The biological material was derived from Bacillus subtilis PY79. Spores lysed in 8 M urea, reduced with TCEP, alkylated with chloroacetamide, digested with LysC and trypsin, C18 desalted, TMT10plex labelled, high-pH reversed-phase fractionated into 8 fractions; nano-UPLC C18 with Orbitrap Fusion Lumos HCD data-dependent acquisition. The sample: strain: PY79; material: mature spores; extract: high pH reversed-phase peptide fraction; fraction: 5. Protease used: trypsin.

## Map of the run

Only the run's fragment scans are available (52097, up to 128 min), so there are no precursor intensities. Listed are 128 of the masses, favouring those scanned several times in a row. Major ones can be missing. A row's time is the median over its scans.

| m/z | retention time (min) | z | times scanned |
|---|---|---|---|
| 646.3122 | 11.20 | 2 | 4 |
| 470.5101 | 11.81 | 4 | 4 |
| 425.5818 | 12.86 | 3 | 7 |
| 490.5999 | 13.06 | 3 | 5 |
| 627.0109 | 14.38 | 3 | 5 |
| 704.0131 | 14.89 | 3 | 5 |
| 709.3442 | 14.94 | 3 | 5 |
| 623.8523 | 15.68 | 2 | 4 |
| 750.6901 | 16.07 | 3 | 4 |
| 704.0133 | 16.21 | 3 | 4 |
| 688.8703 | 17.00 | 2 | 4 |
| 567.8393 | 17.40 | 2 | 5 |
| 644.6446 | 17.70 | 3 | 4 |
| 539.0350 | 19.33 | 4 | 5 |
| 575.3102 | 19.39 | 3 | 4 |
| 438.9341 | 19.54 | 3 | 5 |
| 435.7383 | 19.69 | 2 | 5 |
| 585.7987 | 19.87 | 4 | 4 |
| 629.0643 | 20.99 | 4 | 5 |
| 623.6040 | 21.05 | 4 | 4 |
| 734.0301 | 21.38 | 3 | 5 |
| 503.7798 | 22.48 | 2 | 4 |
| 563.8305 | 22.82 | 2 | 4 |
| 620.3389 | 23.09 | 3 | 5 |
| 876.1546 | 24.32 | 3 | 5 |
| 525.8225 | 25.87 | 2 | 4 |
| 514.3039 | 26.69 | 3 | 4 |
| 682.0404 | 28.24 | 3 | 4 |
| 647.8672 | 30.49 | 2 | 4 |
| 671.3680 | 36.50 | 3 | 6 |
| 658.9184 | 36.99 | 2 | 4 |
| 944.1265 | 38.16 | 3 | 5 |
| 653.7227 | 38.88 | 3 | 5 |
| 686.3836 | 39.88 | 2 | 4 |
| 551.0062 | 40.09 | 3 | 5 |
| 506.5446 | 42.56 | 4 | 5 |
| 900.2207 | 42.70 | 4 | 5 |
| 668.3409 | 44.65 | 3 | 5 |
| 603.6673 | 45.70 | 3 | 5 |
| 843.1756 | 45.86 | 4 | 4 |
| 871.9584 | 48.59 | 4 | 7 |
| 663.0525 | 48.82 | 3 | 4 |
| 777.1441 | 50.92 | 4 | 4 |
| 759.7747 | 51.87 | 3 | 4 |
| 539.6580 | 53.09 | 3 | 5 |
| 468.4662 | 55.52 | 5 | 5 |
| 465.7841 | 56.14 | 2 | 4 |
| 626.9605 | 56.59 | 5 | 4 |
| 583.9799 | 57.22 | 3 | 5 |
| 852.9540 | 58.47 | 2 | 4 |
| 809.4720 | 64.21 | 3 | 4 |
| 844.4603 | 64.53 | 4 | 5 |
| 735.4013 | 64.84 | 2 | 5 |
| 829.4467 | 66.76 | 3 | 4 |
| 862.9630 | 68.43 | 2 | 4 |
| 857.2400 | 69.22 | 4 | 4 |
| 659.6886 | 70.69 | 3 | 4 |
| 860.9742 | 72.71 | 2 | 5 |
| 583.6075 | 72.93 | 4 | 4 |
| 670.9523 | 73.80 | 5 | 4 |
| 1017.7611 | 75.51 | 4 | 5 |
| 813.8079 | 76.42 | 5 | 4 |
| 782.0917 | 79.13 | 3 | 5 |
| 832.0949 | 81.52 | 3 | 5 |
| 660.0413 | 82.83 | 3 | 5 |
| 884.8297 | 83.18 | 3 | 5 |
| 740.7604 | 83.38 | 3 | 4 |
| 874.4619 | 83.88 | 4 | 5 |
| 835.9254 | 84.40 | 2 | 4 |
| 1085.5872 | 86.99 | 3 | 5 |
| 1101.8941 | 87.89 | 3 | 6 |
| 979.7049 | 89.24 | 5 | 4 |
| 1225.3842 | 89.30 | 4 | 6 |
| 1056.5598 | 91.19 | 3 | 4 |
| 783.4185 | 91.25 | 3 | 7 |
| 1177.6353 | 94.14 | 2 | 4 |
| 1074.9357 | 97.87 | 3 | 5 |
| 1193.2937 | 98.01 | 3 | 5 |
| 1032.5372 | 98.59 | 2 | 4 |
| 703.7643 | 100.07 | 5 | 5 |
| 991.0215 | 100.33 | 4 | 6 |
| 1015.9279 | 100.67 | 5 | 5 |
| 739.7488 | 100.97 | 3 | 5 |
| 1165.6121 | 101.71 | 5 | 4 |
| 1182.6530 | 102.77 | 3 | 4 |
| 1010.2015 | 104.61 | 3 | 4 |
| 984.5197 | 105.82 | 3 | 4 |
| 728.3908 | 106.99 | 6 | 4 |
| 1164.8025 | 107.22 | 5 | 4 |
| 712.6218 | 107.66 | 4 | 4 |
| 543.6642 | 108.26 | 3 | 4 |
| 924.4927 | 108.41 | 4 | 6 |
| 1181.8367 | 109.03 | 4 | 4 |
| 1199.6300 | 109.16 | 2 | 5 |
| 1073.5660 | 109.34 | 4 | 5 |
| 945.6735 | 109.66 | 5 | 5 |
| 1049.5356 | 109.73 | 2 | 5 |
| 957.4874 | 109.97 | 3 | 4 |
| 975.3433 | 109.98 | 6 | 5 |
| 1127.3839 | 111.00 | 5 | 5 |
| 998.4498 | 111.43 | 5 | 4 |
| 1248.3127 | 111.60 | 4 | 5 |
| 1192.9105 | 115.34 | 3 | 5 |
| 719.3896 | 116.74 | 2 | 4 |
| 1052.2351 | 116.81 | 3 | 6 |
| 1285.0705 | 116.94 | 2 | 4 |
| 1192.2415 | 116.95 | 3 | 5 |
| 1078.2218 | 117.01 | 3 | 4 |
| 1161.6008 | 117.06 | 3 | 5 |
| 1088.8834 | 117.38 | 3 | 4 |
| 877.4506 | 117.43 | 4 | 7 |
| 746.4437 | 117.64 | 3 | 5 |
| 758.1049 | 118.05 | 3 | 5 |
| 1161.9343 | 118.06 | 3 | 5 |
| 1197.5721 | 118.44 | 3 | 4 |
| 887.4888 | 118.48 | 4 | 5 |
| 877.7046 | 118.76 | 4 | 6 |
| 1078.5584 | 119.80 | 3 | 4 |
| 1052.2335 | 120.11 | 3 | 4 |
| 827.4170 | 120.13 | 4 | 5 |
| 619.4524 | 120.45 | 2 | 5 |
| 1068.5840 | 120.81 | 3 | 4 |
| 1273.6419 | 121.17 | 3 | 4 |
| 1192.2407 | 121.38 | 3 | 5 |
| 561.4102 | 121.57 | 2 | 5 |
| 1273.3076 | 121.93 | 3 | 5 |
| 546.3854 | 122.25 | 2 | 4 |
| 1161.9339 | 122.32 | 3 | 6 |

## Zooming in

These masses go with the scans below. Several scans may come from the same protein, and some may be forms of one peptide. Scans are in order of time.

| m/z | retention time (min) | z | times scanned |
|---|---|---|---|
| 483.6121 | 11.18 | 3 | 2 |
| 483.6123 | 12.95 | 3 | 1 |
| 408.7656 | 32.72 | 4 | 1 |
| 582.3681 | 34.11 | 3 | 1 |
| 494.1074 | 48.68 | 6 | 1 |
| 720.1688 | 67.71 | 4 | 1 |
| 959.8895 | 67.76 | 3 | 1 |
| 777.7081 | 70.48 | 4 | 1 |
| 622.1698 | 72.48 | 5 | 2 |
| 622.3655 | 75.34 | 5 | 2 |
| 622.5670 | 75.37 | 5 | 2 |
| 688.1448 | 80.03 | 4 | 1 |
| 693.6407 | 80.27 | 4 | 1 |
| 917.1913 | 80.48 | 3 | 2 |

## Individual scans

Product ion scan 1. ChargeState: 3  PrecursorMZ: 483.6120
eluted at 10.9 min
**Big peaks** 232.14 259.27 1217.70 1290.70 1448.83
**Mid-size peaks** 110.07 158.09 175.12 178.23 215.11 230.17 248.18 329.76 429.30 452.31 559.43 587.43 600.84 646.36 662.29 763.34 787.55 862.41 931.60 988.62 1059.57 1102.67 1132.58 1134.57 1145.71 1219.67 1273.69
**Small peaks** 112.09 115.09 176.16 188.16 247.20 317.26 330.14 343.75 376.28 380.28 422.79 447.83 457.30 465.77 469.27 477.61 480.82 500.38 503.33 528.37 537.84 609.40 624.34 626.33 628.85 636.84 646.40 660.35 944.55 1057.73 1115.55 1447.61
Interpretation: (+229.16)-K(+229.16)VTGSGNN(+0.98)GR [firm, 99%]
From: Dihydrolipoyllysine-residue acetyltransferase component of pyruvate dehydrogenase complex (pdhC, P21883)
Peak assignments:
- imm. R-NH3, 112.09
- y1-NH3, 158.09
- y1, 175.12
- y2-NH3, 215.11
- intact tag, 230.17
- y2, 232.14
- y3-NH3, 330.14
- b2^2, 343.75
- b4^2, 422.79
- b5-H2O^2, 457.30
- prec-H2O^3, 477.61
- a1, 559.43
- b1, 587.43
- b8-NH3^2, 600.84
- b9-H2O^2, 628.85
- y7, 662.29
- y8, 763.34
- b3, 787.55
- y9, 862.41
- b5, 931.60
- b6, 988.62
- b7, 1102.67
- b8, 1217.70
- prec, 1448.83

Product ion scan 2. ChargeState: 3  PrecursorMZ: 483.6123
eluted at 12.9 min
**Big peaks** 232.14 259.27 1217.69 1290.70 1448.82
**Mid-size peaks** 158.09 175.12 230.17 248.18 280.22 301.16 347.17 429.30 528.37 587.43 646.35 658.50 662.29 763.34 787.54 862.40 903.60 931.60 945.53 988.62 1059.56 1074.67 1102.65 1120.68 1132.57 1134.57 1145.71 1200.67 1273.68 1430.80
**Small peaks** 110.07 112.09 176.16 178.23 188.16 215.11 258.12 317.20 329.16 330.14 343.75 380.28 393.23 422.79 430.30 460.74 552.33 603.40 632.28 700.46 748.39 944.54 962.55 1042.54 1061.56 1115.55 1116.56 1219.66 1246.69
The same precursor as scan 1, but 2 min later. Recurring here: that scan's b5, b6, b8, y1, y2, y7, y8 and y9.
Interpretation: (+229.16)-K(+229.16)VTGSGNN(+0.98)GR [firm, 99%]
From: Dihydrolipoyllysine-residue acetyltransferase component of pyruvate dehydrogenase complex (pdhC, P21883)
Peak assignments:
- imm. R-NH3, 112.09
- y1-NH3, 158.09
- y1, 175.12
- y2-NH3, 215.11
- intact tag, 230.17
- y2, 232.14
- y3-H2O, 329.16
- y3-NH3, 330.14
- b2^2, 343.75
- y3, 347.17
- b4^2, 422.79
- b1, 587.43
- a2, 658.50
- y7, 662.29
- y8, 763.34
- b3, 787.54
- y9, 862.40
- a5, 903.60
- b5, 931.60
- b6, 988.62
- b8-NH3, 1200.67
- b8, 1217.69
- prec, 1448.82

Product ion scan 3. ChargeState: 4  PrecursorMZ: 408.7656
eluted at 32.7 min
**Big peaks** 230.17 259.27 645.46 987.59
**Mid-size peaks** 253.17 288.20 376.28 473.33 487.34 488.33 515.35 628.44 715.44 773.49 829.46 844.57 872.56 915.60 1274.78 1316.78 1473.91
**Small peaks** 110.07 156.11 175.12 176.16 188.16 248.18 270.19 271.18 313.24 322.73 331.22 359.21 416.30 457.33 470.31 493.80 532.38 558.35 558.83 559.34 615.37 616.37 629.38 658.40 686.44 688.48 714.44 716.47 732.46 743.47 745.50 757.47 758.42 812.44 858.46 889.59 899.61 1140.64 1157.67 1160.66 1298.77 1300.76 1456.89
Interpretation: (+229.16)-EK(+229.16)GVDIRK(+229.16) [firm, 99%]
From: Dihydrolipoyllysine-residue acetyltransferase component of pyruvate dehydrogenase complex (pdhC, P21883)
Peak assignments:
- intact tag, 230.17
- a1, 331.22
- b1, 359.21
- y1, 376.28
- y2-NH3, 515.35
- y2, 532.38
- y3-NH3, 628.44
- internal-K(+229.16)GVD, 629.38
- y3, 645.46
- a2, 688.48
- b2, 716.47
- y4-NH3, 743.47
- a3, 745.50
- b3, 773.49
- a4, 844.57
- b4, 872.56
- b5, 987.59

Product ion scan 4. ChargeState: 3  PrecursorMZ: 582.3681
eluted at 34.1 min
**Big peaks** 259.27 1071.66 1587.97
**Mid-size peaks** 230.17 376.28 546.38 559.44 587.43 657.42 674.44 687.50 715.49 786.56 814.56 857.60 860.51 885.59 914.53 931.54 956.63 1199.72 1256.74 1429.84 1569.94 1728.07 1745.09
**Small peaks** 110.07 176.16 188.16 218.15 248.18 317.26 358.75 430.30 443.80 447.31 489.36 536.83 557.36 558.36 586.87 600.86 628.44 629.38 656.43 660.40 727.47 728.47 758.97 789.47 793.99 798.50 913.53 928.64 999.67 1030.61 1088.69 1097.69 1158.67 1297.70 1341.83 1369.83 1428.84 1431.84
Interpretation: (+229.16)-K(+229.16)QVAADQGIK(+229.16) [firm, 99%]
From: Dihydrolipoyllysine-residue acetyltransferase component of pyruvate dehydrogenase complex (pdhC, P21883)
Peak assignments:
- intact tag, 230.17
- y1, 376.28
- y2, 489.36
- y3, 546.38
- a1, 559.44
- b1, 587.43
- y4-H2O, 656.43
- y4-NH3, 657.42
- y4, 674.44
- a2, 687.50
- b2, 715.49
- a3, 786.56
- y5, 789.47
- b3, 814.56
- a4, 857.60
- y6, 860.51
- b4, 885.59
- y7-H2O, 913.53
- a5, 928.64
- y7, 931.54
- b5, 956.63
- y8, 1030.61
- b6, 1071.66
- y9, 1158.67
- b7, 1199.72
- b8, 1256.74
- a9, 1341.83
- b9, 1369.83
- prec, 1745.09

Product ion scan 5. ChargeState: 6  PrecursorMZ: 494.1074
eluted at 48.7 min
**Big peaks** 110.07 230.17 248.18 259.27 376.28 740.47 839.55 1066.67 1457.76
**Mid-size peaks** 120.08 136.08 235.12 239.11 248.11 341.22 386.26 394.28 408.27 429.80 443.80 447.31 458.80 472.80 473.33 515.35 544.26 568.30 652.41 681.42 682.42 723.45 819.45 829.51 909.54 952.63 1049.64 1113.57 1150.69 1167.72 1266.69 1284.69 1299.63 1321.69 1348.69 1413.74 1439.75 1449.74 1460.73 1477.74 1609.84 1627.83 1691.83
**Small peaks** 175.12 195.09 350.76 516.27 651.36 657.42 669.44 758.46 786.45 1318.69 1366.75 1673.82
Interpretation: (+229.16)-HTAPHVTLM(+15.99)DEVDVTNLVAHRK(+229.16) with an M+2 precursor [good, 85%]; alternatively another sequence or form [speculative, 15%]
From: Dihydrolipoyllysine-residue acetyltransferase component of pyruvate dehydrogenase complex (pdhC, P21883)
Peak assignments:
- imm. H, 110.07
- intact tag, 230.17
- y1, 376.28
- y2-NH3, 515.35
- y3-NH3, 652.41
- y3, 669.44
- y4-NH3, 723.45
- y4, 740.47
- y5, 839.55
- y6, 952.63
- y7-NH3, 1049.64
- y7, 1066.67
- y8-NH3, 1150.69
- y8, 1167.72
- b10-CH4SO, 1284.69
- b10, 1348.69
- b11-CH4SO, 1413.74
- a11, 1449.74
- b11, 1477.74
- b13-CH4SO, 1627.83
- b13-H2O, 1673.82
- b13, 1691.83

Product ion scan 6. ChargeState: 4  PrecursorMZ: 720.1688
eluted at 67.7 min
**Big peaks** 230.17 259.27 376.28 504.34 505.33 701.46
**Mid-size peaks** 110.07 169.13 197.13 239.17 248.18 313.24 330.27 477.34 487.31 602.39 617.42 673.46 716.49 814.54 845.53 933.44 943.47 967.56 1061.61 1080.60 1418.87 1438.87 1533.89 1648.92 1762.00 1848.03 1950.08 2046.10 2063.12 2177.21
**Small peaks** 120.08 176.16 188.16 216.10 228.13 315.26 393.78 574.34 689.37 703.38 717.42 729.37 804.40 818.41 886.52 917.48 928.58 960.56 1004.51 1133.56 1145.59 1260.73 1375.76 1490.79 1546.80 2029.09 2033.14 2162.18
Interpretation: K(+229.16)FPVLNTSIDDK(+229.16)TDEVIQK(+229.16) [good, 95%]
From: Dihydrolipoyllysine-residue acetyltransferase component of pyruvate dehydrogenase complex (pdhC, P21883)
Peak assignments:
- imm. F, 120.08
- internal-PV-CO, 169.13
- internal-PV, 197.13
- internal-NT, 216.10
- internal-LN, 228.13
- intact tag, 230.17
- a1, 330.27
- y1, 376.28
- a2, 477.34
- y2-NH3, 487.31
- y2, 504.34
- b2, 505.33
- internal-DK(+229.16)T, 574.34
- b3, 602.39
- y3, 617.42
- a4, 673.46
- internal-DDK(+229.16)T, 689.37
- b4, 701.46
- internal-K(+229.16)TDE, 703.38
- y4, 716.49
- b5, 814.54
- y5, 845.53
- b6, 928.58
- y6, 960.56
- y7, 1061.61
- y15-NH3^2, 1080.60
- y8, 1418.87
- y9, 1533.89
- y10, 1648.92
- y11, 1762.00
- y13, 1950.08
- b14, 2033.14
- y14-H2O, 2046.10
- b15, 2162.18
- y15, 2177.21

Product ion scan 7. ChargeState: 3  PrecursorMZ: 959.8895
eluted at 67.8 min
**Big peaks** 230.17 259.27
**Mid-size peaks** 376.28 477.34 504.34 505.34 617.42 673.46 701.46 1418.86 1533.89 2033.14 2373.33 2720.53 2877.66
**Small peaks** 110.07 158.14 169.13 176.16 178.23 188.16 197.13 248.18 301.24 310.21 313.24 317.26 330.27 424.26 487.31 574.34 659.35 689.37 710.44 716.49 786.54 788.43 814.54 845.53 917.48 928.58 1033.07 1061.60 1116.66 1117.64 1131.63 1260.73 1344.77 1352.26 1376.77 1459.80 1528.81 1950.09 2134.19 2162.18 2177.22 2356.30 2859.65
The same neutral mass as scan 6, at another charge and at about the same time. Shared peaks include scan 6's y3, y4, y5, y7, y8, y9, y13 and y15.
Interpretation: K(+229.16)FPVLNTSIDDK(+229.16)TDEVIQK(+229.16) [fair, 65%]; alternatively (+229.16)-KFPVLNTSIDDK(+229.16)TDEVIQK(+229.16) [speculative, 35%]
These differ only in where the modification sits.
From: Dihydrolipoyllysine-residue acetyltransferase component of pyruvate dehydrogenase complex (pdhC, P21883)
Peak assignments (first sequence):
- intact tag, 230.17
- internal-PVL, 310.21
- a1, 330.27
- y1, 376.28
- internal-PVLN, 424.26
- a2, 477.34
- y2-NH3, 487.31
- y2, 504.34
- b2, 505.34
- internal-DK(+229.16)T, 574.34
- y3, 617.42
- a4, 673.46
- internal-DDK(+229.16)T, 689.37
- b4, 701.46
- y4, 716.49
- a5, 786.54
- b5, 814.54
- y5, 845.53
- b6, 928.58
- y7, 1061.60
- b8, 1116.66
- b10, 1344.77
- y8, 1418.86
- b11, 1459.80
- y9, 1533.89
- y13, 1950.09
- b14, 2033.14
- a15, 2134.19
- b15, 2162.18
- y15, 2177.22
- b17-H2O, 2356.30
- y17, 2373.33
- prec, 2877.66

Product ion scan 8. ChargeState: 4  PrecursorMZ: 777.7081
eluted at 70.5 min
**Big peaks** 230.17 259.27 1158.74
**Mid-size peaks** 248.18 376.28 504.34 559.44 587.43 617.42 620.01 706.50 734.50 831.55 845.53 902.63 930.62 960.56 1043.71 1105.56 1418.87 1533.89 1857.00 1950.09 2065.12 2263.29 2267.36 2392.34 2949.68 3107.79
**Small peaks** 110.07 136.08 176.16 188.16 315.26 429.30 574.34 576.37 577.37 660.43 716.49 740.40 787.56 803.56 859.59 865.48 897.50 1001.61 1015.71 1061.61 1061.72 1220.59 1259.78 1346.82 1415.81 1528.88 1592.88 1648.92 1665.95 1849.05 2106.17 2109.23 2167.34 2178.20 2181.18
Relative to scan 6, this peptide measures about 230.16 Da heavier. Shared peaks include scan 6's y4, y5, y6, y7, y8, y9, y10 and y13. Shifted by that mass: that scan's b6 to 1158.74, b14 to 2263.29, b15 to 2392.34.
Interpretation: (+229.16)-K(+229.16)FPVLN(+0.98)TSIDDK(+229.16)TDEVIQK(+229.16) [firm, 99%]
From: Dihydrolipoyllysine-residue acetyltransferase component of pyruvate dehydrogenase complex (pdhC, P21883)
Peak assignments:
- intact tag, 230.17
- y1, 376.28
- y2, 504.34
- a1, 559.44
- internal-DK(+229.16)T, 574.34
- b1, 587.43
- y3, 617.42
- a2, 706.50
- y4, 716.49
- b2, 734.50
- a3, 803.56
- b3, 831.55
- y5, 845.53
- a4, 902.63
- b4, 930.62
- y6, 960.56
- a5, 1015.71
- b5, 1043.71
- y7, 1061.61
- b6, 1158.74
- b7, 1259.78
- b8, 1346.82
- y8, 1418.87
- y9, 1533.89
- y10, 1648.92
- y12, 1849.05
- y13, 1950.09
- y14, 2065.12
- y15, 2178.20
- b14, 2263.29
- b15, 2392.34

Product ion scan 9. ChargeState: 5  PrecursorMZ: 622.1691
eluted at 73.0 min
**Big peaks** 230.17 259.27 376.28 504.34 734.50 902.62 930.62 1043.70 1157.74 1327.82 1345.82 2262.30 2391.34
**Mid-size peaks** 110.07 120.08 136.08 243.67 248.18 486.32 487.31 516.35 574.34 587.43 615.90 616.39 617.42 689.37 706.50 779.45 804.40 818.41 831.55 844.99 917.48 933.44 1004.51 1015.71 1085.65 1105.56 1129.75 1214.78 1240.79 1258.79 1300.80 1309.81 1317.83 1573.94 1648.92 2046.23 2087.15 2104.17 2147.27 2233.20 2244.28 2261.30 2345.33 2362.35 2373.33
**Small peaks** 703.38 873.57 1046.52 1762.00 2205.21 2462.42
Against scan 6, this peptide measures about 229.16 Da heavier. Shared peaks include that scan's y1, y2, y3, y10 and y11. Moved by the same mass: that scan's b2 to 734.50, b3 to 831.55, b4 to 930.62, b5 to 1043.70, b6 to 1157.74.
Interpretation: (+229.16)-K(+229.16)FPVLNTSIDDK(+229.16)TDEVIQK(+229.16) [firm, 99%]
From: Dihydrolipoyllysine-residue acetyltransferase component of pyruvate dehydrogenase complex (pdhC, P21883)
Peak assignments:
- imm. F, 120.08
- intact tag, 230.17
- y1, 376.28
- y2-H2O, 486.32
- y2-NH3, 487.31
- y2, 504.34
- internal-DK(+229.16)T, 574.34
- b1, 587.43
- y3, 617.42
- internal-DDK(+229.16)T, 689.37
- internal-K(+229.16)TDE, 703.38
- a2, 706.50
- b2, 734.50
- b3, 831.55
- b11^2, 844.99
- a4, 902.62
- b4, 930.62
- a5, 1015.71
- b5, 1043.70
- a6, 1129.75
- b6, 1157.74
- b7-H2O, 1240.79
- b7, 1258.79
- a8, 1317.83
- b8-H2O, 1327.82
- b8, 1345.82
- b10, 1573.94
- y10, 1648.92
- y11, 1762.00
- b12, 2046.23
- b13, 2147.27
- b14-H2O, 2244.28
- b14, 2262.30
- y17, 2373.33
- b15, 2391.34

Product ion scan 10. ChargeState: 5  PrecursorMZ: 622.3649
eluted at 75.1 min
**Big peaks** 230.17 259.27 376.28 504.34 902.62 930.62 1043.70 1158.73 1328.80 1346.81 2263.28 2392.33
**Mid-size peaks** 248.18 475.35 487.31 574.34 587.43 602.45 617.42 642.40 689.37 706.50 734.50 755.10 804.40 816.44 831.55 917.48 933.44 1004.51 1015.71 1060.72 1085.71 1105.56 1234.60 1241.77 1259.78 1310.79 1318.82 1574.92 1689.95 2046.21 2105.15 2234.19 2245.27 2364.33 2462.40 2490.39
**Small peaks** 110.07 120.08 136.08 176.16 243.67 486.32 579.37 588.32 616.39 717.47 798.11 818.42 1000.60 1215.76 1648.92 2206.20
Same neutral mass as scan 8, at another charge, but 5 min later. Recurring here: scan 8's b7, b8, b14, b15, y1, y2, y3 and y10.
Interpretation: (+229.16)-K(+229.16)FPVLN(+0.98)TSIDDK(+229.16)TDEVIQK(+229.16) [firm, 99%]
From: Dihydrolipoyllysine-residue acetyltransferase component of pyruvate dehydrogenase complex (pdhC, P21883)
Peak assignments:
- imm. F, 120.08
- intact tag, 230.17
- y1, 376.28
- y2-H2O, 486.32
- y2-NH3, 487.31
- y2, 504.34
- internal-DK(+229.16)T, 574.34
- b1, 587.43
- internal-DDK(+229.16), 588.32
- y3, 617.42
- internal-DDK(+229.16)T, 689.37
- a2, 706.50
- b2-NH3, 717.47
- b2, 734.50
- b14^3, 755.10
- b15^3, 798.11
- y10-NH3^2, 816.44
- b3, 831.55
- a4, 902.62
- b4, 930.62
- a5, 1015.71
- b5, 1043.70
- b6, 1158.73
- b7-H2O, 1241.77
- b7, 1259.78
- a8, 1318.82
- b8-H2O, 1328.80
- b8, 1346.81
- b10, 1574.92
- y10, 1648.92
- b11, 1689.95
- b14-H2O, 2245.27
- b14, 2263.28
- a15, 2364.33
- b15, 2392.33

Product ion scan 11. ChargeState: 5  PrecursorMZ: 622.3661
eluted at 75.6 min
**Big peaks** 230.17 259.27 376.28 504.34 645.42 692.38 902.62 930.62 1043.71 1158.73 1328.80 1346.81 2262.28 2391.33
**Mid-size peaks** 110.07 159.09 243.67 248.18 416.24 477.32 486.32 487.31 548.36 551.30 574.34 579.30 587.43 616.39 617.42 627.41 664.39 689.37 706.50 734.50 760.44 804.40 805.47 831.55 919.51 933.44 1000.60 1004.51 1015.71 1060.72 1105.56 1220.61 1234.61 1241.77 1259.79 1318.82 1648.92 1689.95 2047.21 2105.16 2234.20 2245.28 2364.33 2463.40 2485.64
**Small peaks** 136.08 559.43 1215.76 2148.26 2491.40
Same precursor as scan 10. The peaks in common include scan 10's b6, b7, b8, b11, y1, y2, y3 and y10.
Interpretation: (+229.16)-K(+229.16)FPVLN(+0.98)TSIDDK(+229.16)TDEVIQK(+229.16) [firm, 99%]
From: Dihydrolipoyllysine-residue acetyltransferase component of pyruvate dehydrogenase complex (pdhC, P21883)
Peak assignments:
- intact tag, 230.17
- y1, 376.28
- y2-H2O, 486.32
- y2-NH3, 487.31
- y2, 504.34
- a1, 559.43
- internal-DK(+229.16)T, 574.34
- b1, 587.43
- y3, 617.42
- internal-DDK(+229.16)T, 689.37
- a2, 706.50
- b2, 734.50
- b3, 831.55
- a4, 902.62
- b4, 930.62
- a5, 1015.71
- b5, 1043.71
- b6, 1158.73
- b7-H2O, 1241.77
- b7, 1259.79
- a8, 1318.82
- b8-H2O, 1328.80
- b8, 1346.81
- y10, 1648.92
- b11, 1689.95
- b12, 2047.21
- b13, 2148.26
- b14-H2O, 2245.28
- a16, 2463.40
- b16, 2491.40

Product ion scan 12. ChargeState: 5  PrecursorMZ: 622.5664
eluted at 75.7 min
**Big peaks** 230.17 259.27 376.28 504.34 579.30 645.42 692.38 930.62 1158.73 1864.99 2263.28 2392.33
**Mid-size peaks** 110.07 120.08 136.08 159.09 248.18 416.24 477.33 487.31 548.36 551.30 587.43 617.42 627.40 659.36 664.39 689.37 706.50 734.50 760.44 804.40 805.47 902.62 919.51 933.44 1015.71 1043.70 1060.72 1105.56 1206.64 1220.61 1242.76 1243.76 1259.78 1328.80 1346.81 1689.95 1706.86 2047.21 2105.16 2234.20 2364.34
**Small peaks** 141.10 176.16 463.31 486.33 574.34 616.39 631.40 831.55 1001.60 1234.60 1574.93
Interpretation: (+229.16)-K(+229.16)FPVLN(+0.98)TSIDDK(+229.16)TDEVIQK(+229.16) with an M+1 precursor [good, 90%]
From: Dihydrolipoyllysine-residue acetyltransferase component of pyruvate dehydrogenase complex (pdhC, P21883)
Peak assignments:
- imm. F, 120.08
- intact tag, 230.17
- y1, 376.28
- y2-H2O, 486.33
- y2-NH3, 487.31
- y2, 504.34
- internal-DK(+229.16)T, 574.34
- b1, 587.43
- y3, 617.42
- internal-DDK(+229.16)T, 689.37
- a2, 706.50
- b2, 734.50
- b3, 831.55
- a4, 902.62
- b4, 930.62
- a5, 1015.71
- b5, 1043.70
- b6, 1158.73
- b7-NH3, 1242.76
- b7-NH3+i, 1243.76
- b7, 1259.78
- b8-H2O, 1328.80
- b8, 1346.81
- b10, 1574.93
- b11, 1689.95
- b12, 2047.21
- b14, 2263.28
- a15, 2364.34
- b15, 2392.33

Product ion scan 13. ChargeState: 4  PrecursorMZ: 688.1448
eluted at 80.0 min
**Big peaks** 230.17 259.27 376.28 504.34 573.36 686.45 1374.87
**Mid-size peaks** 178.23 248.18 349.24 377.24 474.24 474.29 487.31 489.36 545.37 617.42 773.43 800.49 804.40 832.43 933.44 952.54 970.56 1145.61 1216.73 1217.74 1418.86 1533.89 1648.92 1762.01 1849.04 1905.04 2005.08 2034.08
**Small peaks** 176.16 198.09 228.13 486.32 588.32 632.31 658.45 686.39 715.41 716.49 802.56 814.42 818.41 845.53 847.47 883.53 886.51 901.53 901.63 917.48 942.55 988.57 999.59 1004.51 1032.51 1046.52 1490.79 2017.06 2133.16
Compared with scan 6, this peptide measures about 128.10 Da lighter. Shared peaks include that scan's y2, y3, y4, y5, y8, y9, y10 and y11. Moved by the same mass: scan 6's b2 to 377.24 (b1 here), b3 to 474.29 (b2 here), b4 to 573.36 (b3 here), b5 to 686.45 (b4 here), b6 to 800.49 (b5 here).
Interpretation: (+229.16)-FPVLNTSIDDK(+229.16)TDEVIQK(+229.16) [firm, 99%]
From: Dihydrolipoyllysine-residue acetyltransferase component of pyruvate dehydrogenase complex (pdhC, P21883)
Peak assignments:
- internal-LN, 228.13
- intact tag, 230.17
- a1, 349.24
- y1, 376.28
- b1, 377.24
- b2, 474.29
- y2-H2O, 486.32
- y2-NH3, 487.31
- y2, 504.34
- a3, 545.37
- b3, 573.36
- internal-DDK(+229.16), 588.32
- y3, 617.42
- a4, 658.45
- b4, 686.45
- y4, 716.49
- b5, 800.49
- y5, 845.53
- b6-H2O, 883.53
- b12-H2O^2, 886.51
- b6, 901.53
- y6-H2O, 942.55
- b7-H2O, 970.56
- b7, 988.57
- y8, 1418.86
- y9, 1533.89
- y10, 1648.92
- y11, 1762.01
- y12, 1849.04
- b13, 1905.04
- b14-NH3, 2017.06
- b14, 2034.08
- b15, 2133.16

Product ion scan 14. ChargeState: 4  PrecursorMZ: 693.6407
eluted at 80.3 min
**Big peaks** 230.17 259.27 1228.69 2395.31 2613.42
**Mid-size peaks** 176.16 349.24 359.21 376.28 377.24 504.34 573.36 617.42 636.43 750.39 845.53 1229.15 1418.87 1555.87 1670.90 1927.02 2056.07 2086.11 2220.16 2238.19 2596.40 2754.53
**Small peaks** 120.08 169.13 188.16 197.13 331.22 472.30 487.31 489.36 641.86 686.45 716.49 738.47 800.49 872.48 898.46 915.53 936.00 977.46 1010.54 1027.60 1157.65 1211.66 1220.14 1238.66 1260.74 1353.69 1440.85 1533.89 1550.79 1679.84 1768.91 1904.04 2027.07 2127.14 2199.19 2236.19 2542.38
Relative to scan 13, this peptide measures about 21.98 Da heavier. Recurring here: scan 13's b5, y1, y2, y3, y4, y5, y8 and y9. Shifted by that mass: that scan's b13 to 1927.02, b14 to 2056.07, y10 to 1670.90.
Interpretation: (+229.16)-FPVLNTSIDDK(+229.16)TDEVIQK(+229.16) + a sodium ion in place of a proton (+21.982 Da) (site open) [good, 90%]
From: Dihydrolipoyllysine-residue acetyltransferase component of pyruvate dehydrogenase complex (pdhC, P21883)
Peak assignments:
- imm. F, 120.08
- intact tag, 230.17
- a1, 349.24
- y1, 376.28
- b1, 377.24
- y2-NH3, 487.31
- y2, 504.34
- b3, 573.36
- y3, 617.42
- b4, 686.45
- y4, 716.49
- b5, 800.49
- y5, 845.53
- b9, 1238.66
- b10, 1353.69
- y8, 1418.87
- y9, 1533.89
- y10, 1670.90
- b13, 1927.02
- b14, 2056.07
- y14, 2086.11
- y15, 2199.19
- y17, 2395.31

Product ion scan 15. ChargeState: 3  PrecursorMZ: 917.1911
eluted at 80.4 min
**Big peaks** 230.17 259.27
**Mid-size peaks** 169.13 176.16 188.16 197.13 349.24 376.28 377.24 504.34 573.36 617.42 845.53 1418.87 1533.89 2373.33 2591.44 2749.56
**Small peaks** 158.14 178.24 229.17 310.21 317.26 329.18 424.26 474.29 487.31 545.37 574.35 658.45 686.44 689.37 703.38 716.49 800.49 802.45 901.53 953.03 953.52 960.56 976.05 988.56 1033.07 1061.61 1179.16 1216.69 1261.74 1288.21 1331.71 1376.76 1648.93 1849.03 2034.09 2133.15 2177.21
Same neutral mass as scan 13, in a different charge state and at about the same time. Shared peaks include scan 13's y2, y3, y4, y5, y8, y9, y10 and y12.
Interpretation: (+229.16)-FPVLNTSIDDK(+229.16)TDEVIQK(+229.16) [firm, 99%]
From: Dihydrolipoyllysine-residue acetyltransferase component of pyruvate dehydrogenase complex (pdhC, P21883)
Peak assignments:
- internal-PV-CO, 169.13
- internal-PV, 197.13
- intact tag, 230.17
- internal-PVL, 310.21
- internal-LNT, 329.18
- a1, 349.24
- y1, 376.28
- b1, 377.24
- internal-PVLN, 424.26
- b2, 474.29
- y2-NH3, 487.31
- y2, 504.34
- a3, 545.37
- b3, 573.36
- y3, 617.42
- a4, 658.45
- b4, 686.44
- internal-DDK(+229.16)T, 689.37
- internal-K(+229.16)TDE, 703.38
- y4, 716.49
- b5, 800.49
- y5, 845.53
- b6, 901.53
- b13^2, 953.03
- y6, 960.56
- b7, 988.56
- y7, 1061.61
- b9, 1216.69
- b10, 1331.71
- y8, 1418.87
- y9, 1533.89
- y10, 1648.93
- y12, 1849.03
- b14, 2034.09
- b15, 2133.15
- y15, 2177.21
- y17, 2373.33
- prec, 2749.56

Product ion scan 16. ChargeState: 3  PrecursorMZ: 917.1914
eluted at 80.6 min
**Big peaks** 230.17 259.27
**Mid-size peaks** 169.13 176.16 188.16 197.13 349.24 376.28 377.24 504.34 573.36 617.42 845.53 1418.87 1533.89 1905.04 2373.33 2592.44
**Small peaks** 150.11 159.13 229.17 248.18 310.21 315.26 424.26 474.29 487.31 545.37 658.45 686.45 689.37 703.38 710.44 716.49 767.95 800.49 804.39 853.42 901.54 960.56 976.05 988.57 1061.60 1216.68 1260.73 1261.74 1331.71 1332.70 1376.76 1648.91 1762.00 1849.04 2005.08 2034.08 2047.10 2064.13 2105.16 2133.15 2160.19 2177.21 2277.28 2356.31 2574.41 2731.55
Same precursor as scan 15 and at about the same time. The peaks in common include scan 15's y6, y7, y8, y9, y10, y12, y15 and y17.
Interpretation: (+229.16)-FPVLNTSIDDK(+229.16)TDEVIQK(+229.16) [firm, 99%]
From: Dihydrolipoyllysine-residue acetyltransferase component of pyruvate dehydrogenase complex (pdhC, P21883)
Peak assignments:
- internal-PV-CO, 169.13
- internal-PV, 197.13
- intact tag, 230.17
- internal-PVL, 310.21
- a1, 349.24
- y1, 376.28
- b1, 377.24
- internal-PVLN, 424.26
- b2, 474.29
- y2-NH3, 487.31
- y2, 504.34
- a3, 545.37
- b3, 573.36
- y3, 617.42
- a4, 658.45
- b4, 686.45
- internal-DDK(+229.16)T, 689.37
- internal-K(+229.16)TDE, 703.38
- y4, 716.49
- b5, 800.49
- y5, 845.53
- b6, 901.54
- y6, 960.56
- b7, 988.57
- y7, 1061.60
- b9, 1216.68
- b10, 1331.71
- b10+i, 1332.70
- y8, 1418.87
- y9, 1533.89
- y10, 1648.91
- y11, 1762.00
- y12, 1849.04
- b13, 1905.04
- b14, 2034.08
- y14-NH3, 2047.10
- y14, 2064.13
- a15, 2105.16
- b15, 2133.15
- y15-NH3, 2160.19
- y15, 2177.21
- y17, 2373.33

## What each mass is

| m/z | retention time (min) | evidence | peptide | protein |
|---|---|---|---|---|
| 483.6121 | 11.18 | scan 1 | (+229.16)-K(+229.16)VTGSGNN(+0.98)GR | pdhC |
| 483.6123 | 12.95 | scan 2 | (+229.16)-K(+229.16)VTGSGNN(+0.98)GR | pdhC |
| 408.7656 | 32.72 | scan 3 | (+229.16)-EK(+229.16)GVDIRK(+229.16) | pdhC |
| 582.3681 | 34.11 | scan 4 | (+229.16)-K(+229.16)QVAADQGIK(+229.16) | pdhC |
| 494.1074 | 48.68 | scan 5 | (+229.16)-HTAPHVTLM(+15.99)DEVDVTNLVAHRK(+229.16) with an M+2 precursor | pdhC |
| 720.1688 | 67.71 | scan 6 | K(+229.16)FPVLNTSIDDK(+229.16)TDEVIQK(+229.16) | pdhC |
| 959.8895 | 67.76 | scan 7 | K(+229.16)FPVLNTSIDDK(+229.16)TDEVIQK(+229.16) (site uncertain) | pdhC |
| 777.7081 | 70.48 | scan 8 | (+229.16)-K(+229.16)FPVLN(+0.98)TSIDDK(+229.16)TDEVIQK(+229.16) | pdhC |
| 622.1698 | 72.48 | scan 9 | (+229.16)-K(+229.16)FPVLNTSIDDK(+229.16)TDEVIQK(+229.16) | pdhC |
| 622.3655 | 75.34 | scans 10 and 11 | (+229.16)-K(+229.16)FPVLN(+0.98)TSIDDK(+229.16)TDEVIQK(+229.16) | pdhC |
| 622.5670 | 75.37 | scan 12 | (+229.16)-K(+229.16)FPVLN(+0.98)TSIDDK(+229.16)TDEVIQK(+229.16) with an M+1 precursor | pdhC |
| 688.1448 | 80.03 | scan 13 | (+229.16)-FPVLNTSIDDK(+229.16)TDEVIQK(+229.16) | pdhC |
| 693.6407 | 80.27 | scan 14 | (+229.16)-FPVLNTSIDDK(+229.16)TDEVIQK(+229.16) + a sodium ion in place of a proton (+21.982 Da) (site open) | pdhC |
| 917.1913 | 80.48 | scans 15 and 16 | (+229.16)-FPVLNTSIDDK(+229.16)TDEVIQK(+229.16) | pdhC |

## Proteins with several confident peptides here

- Scans 1, 2, 3, 4, 5, 6, 7, 8, 9, 10, 11, 12, 13, 14, 15 and 16: 6 peptides of Dihydrolipoyllysine-residue acetyltransferase component of pyruvate dehydrogenase complex (pdhC, P21883). These scans cover residues 152-168, 233-254, 257-266 and 283-301 of its 442 residues.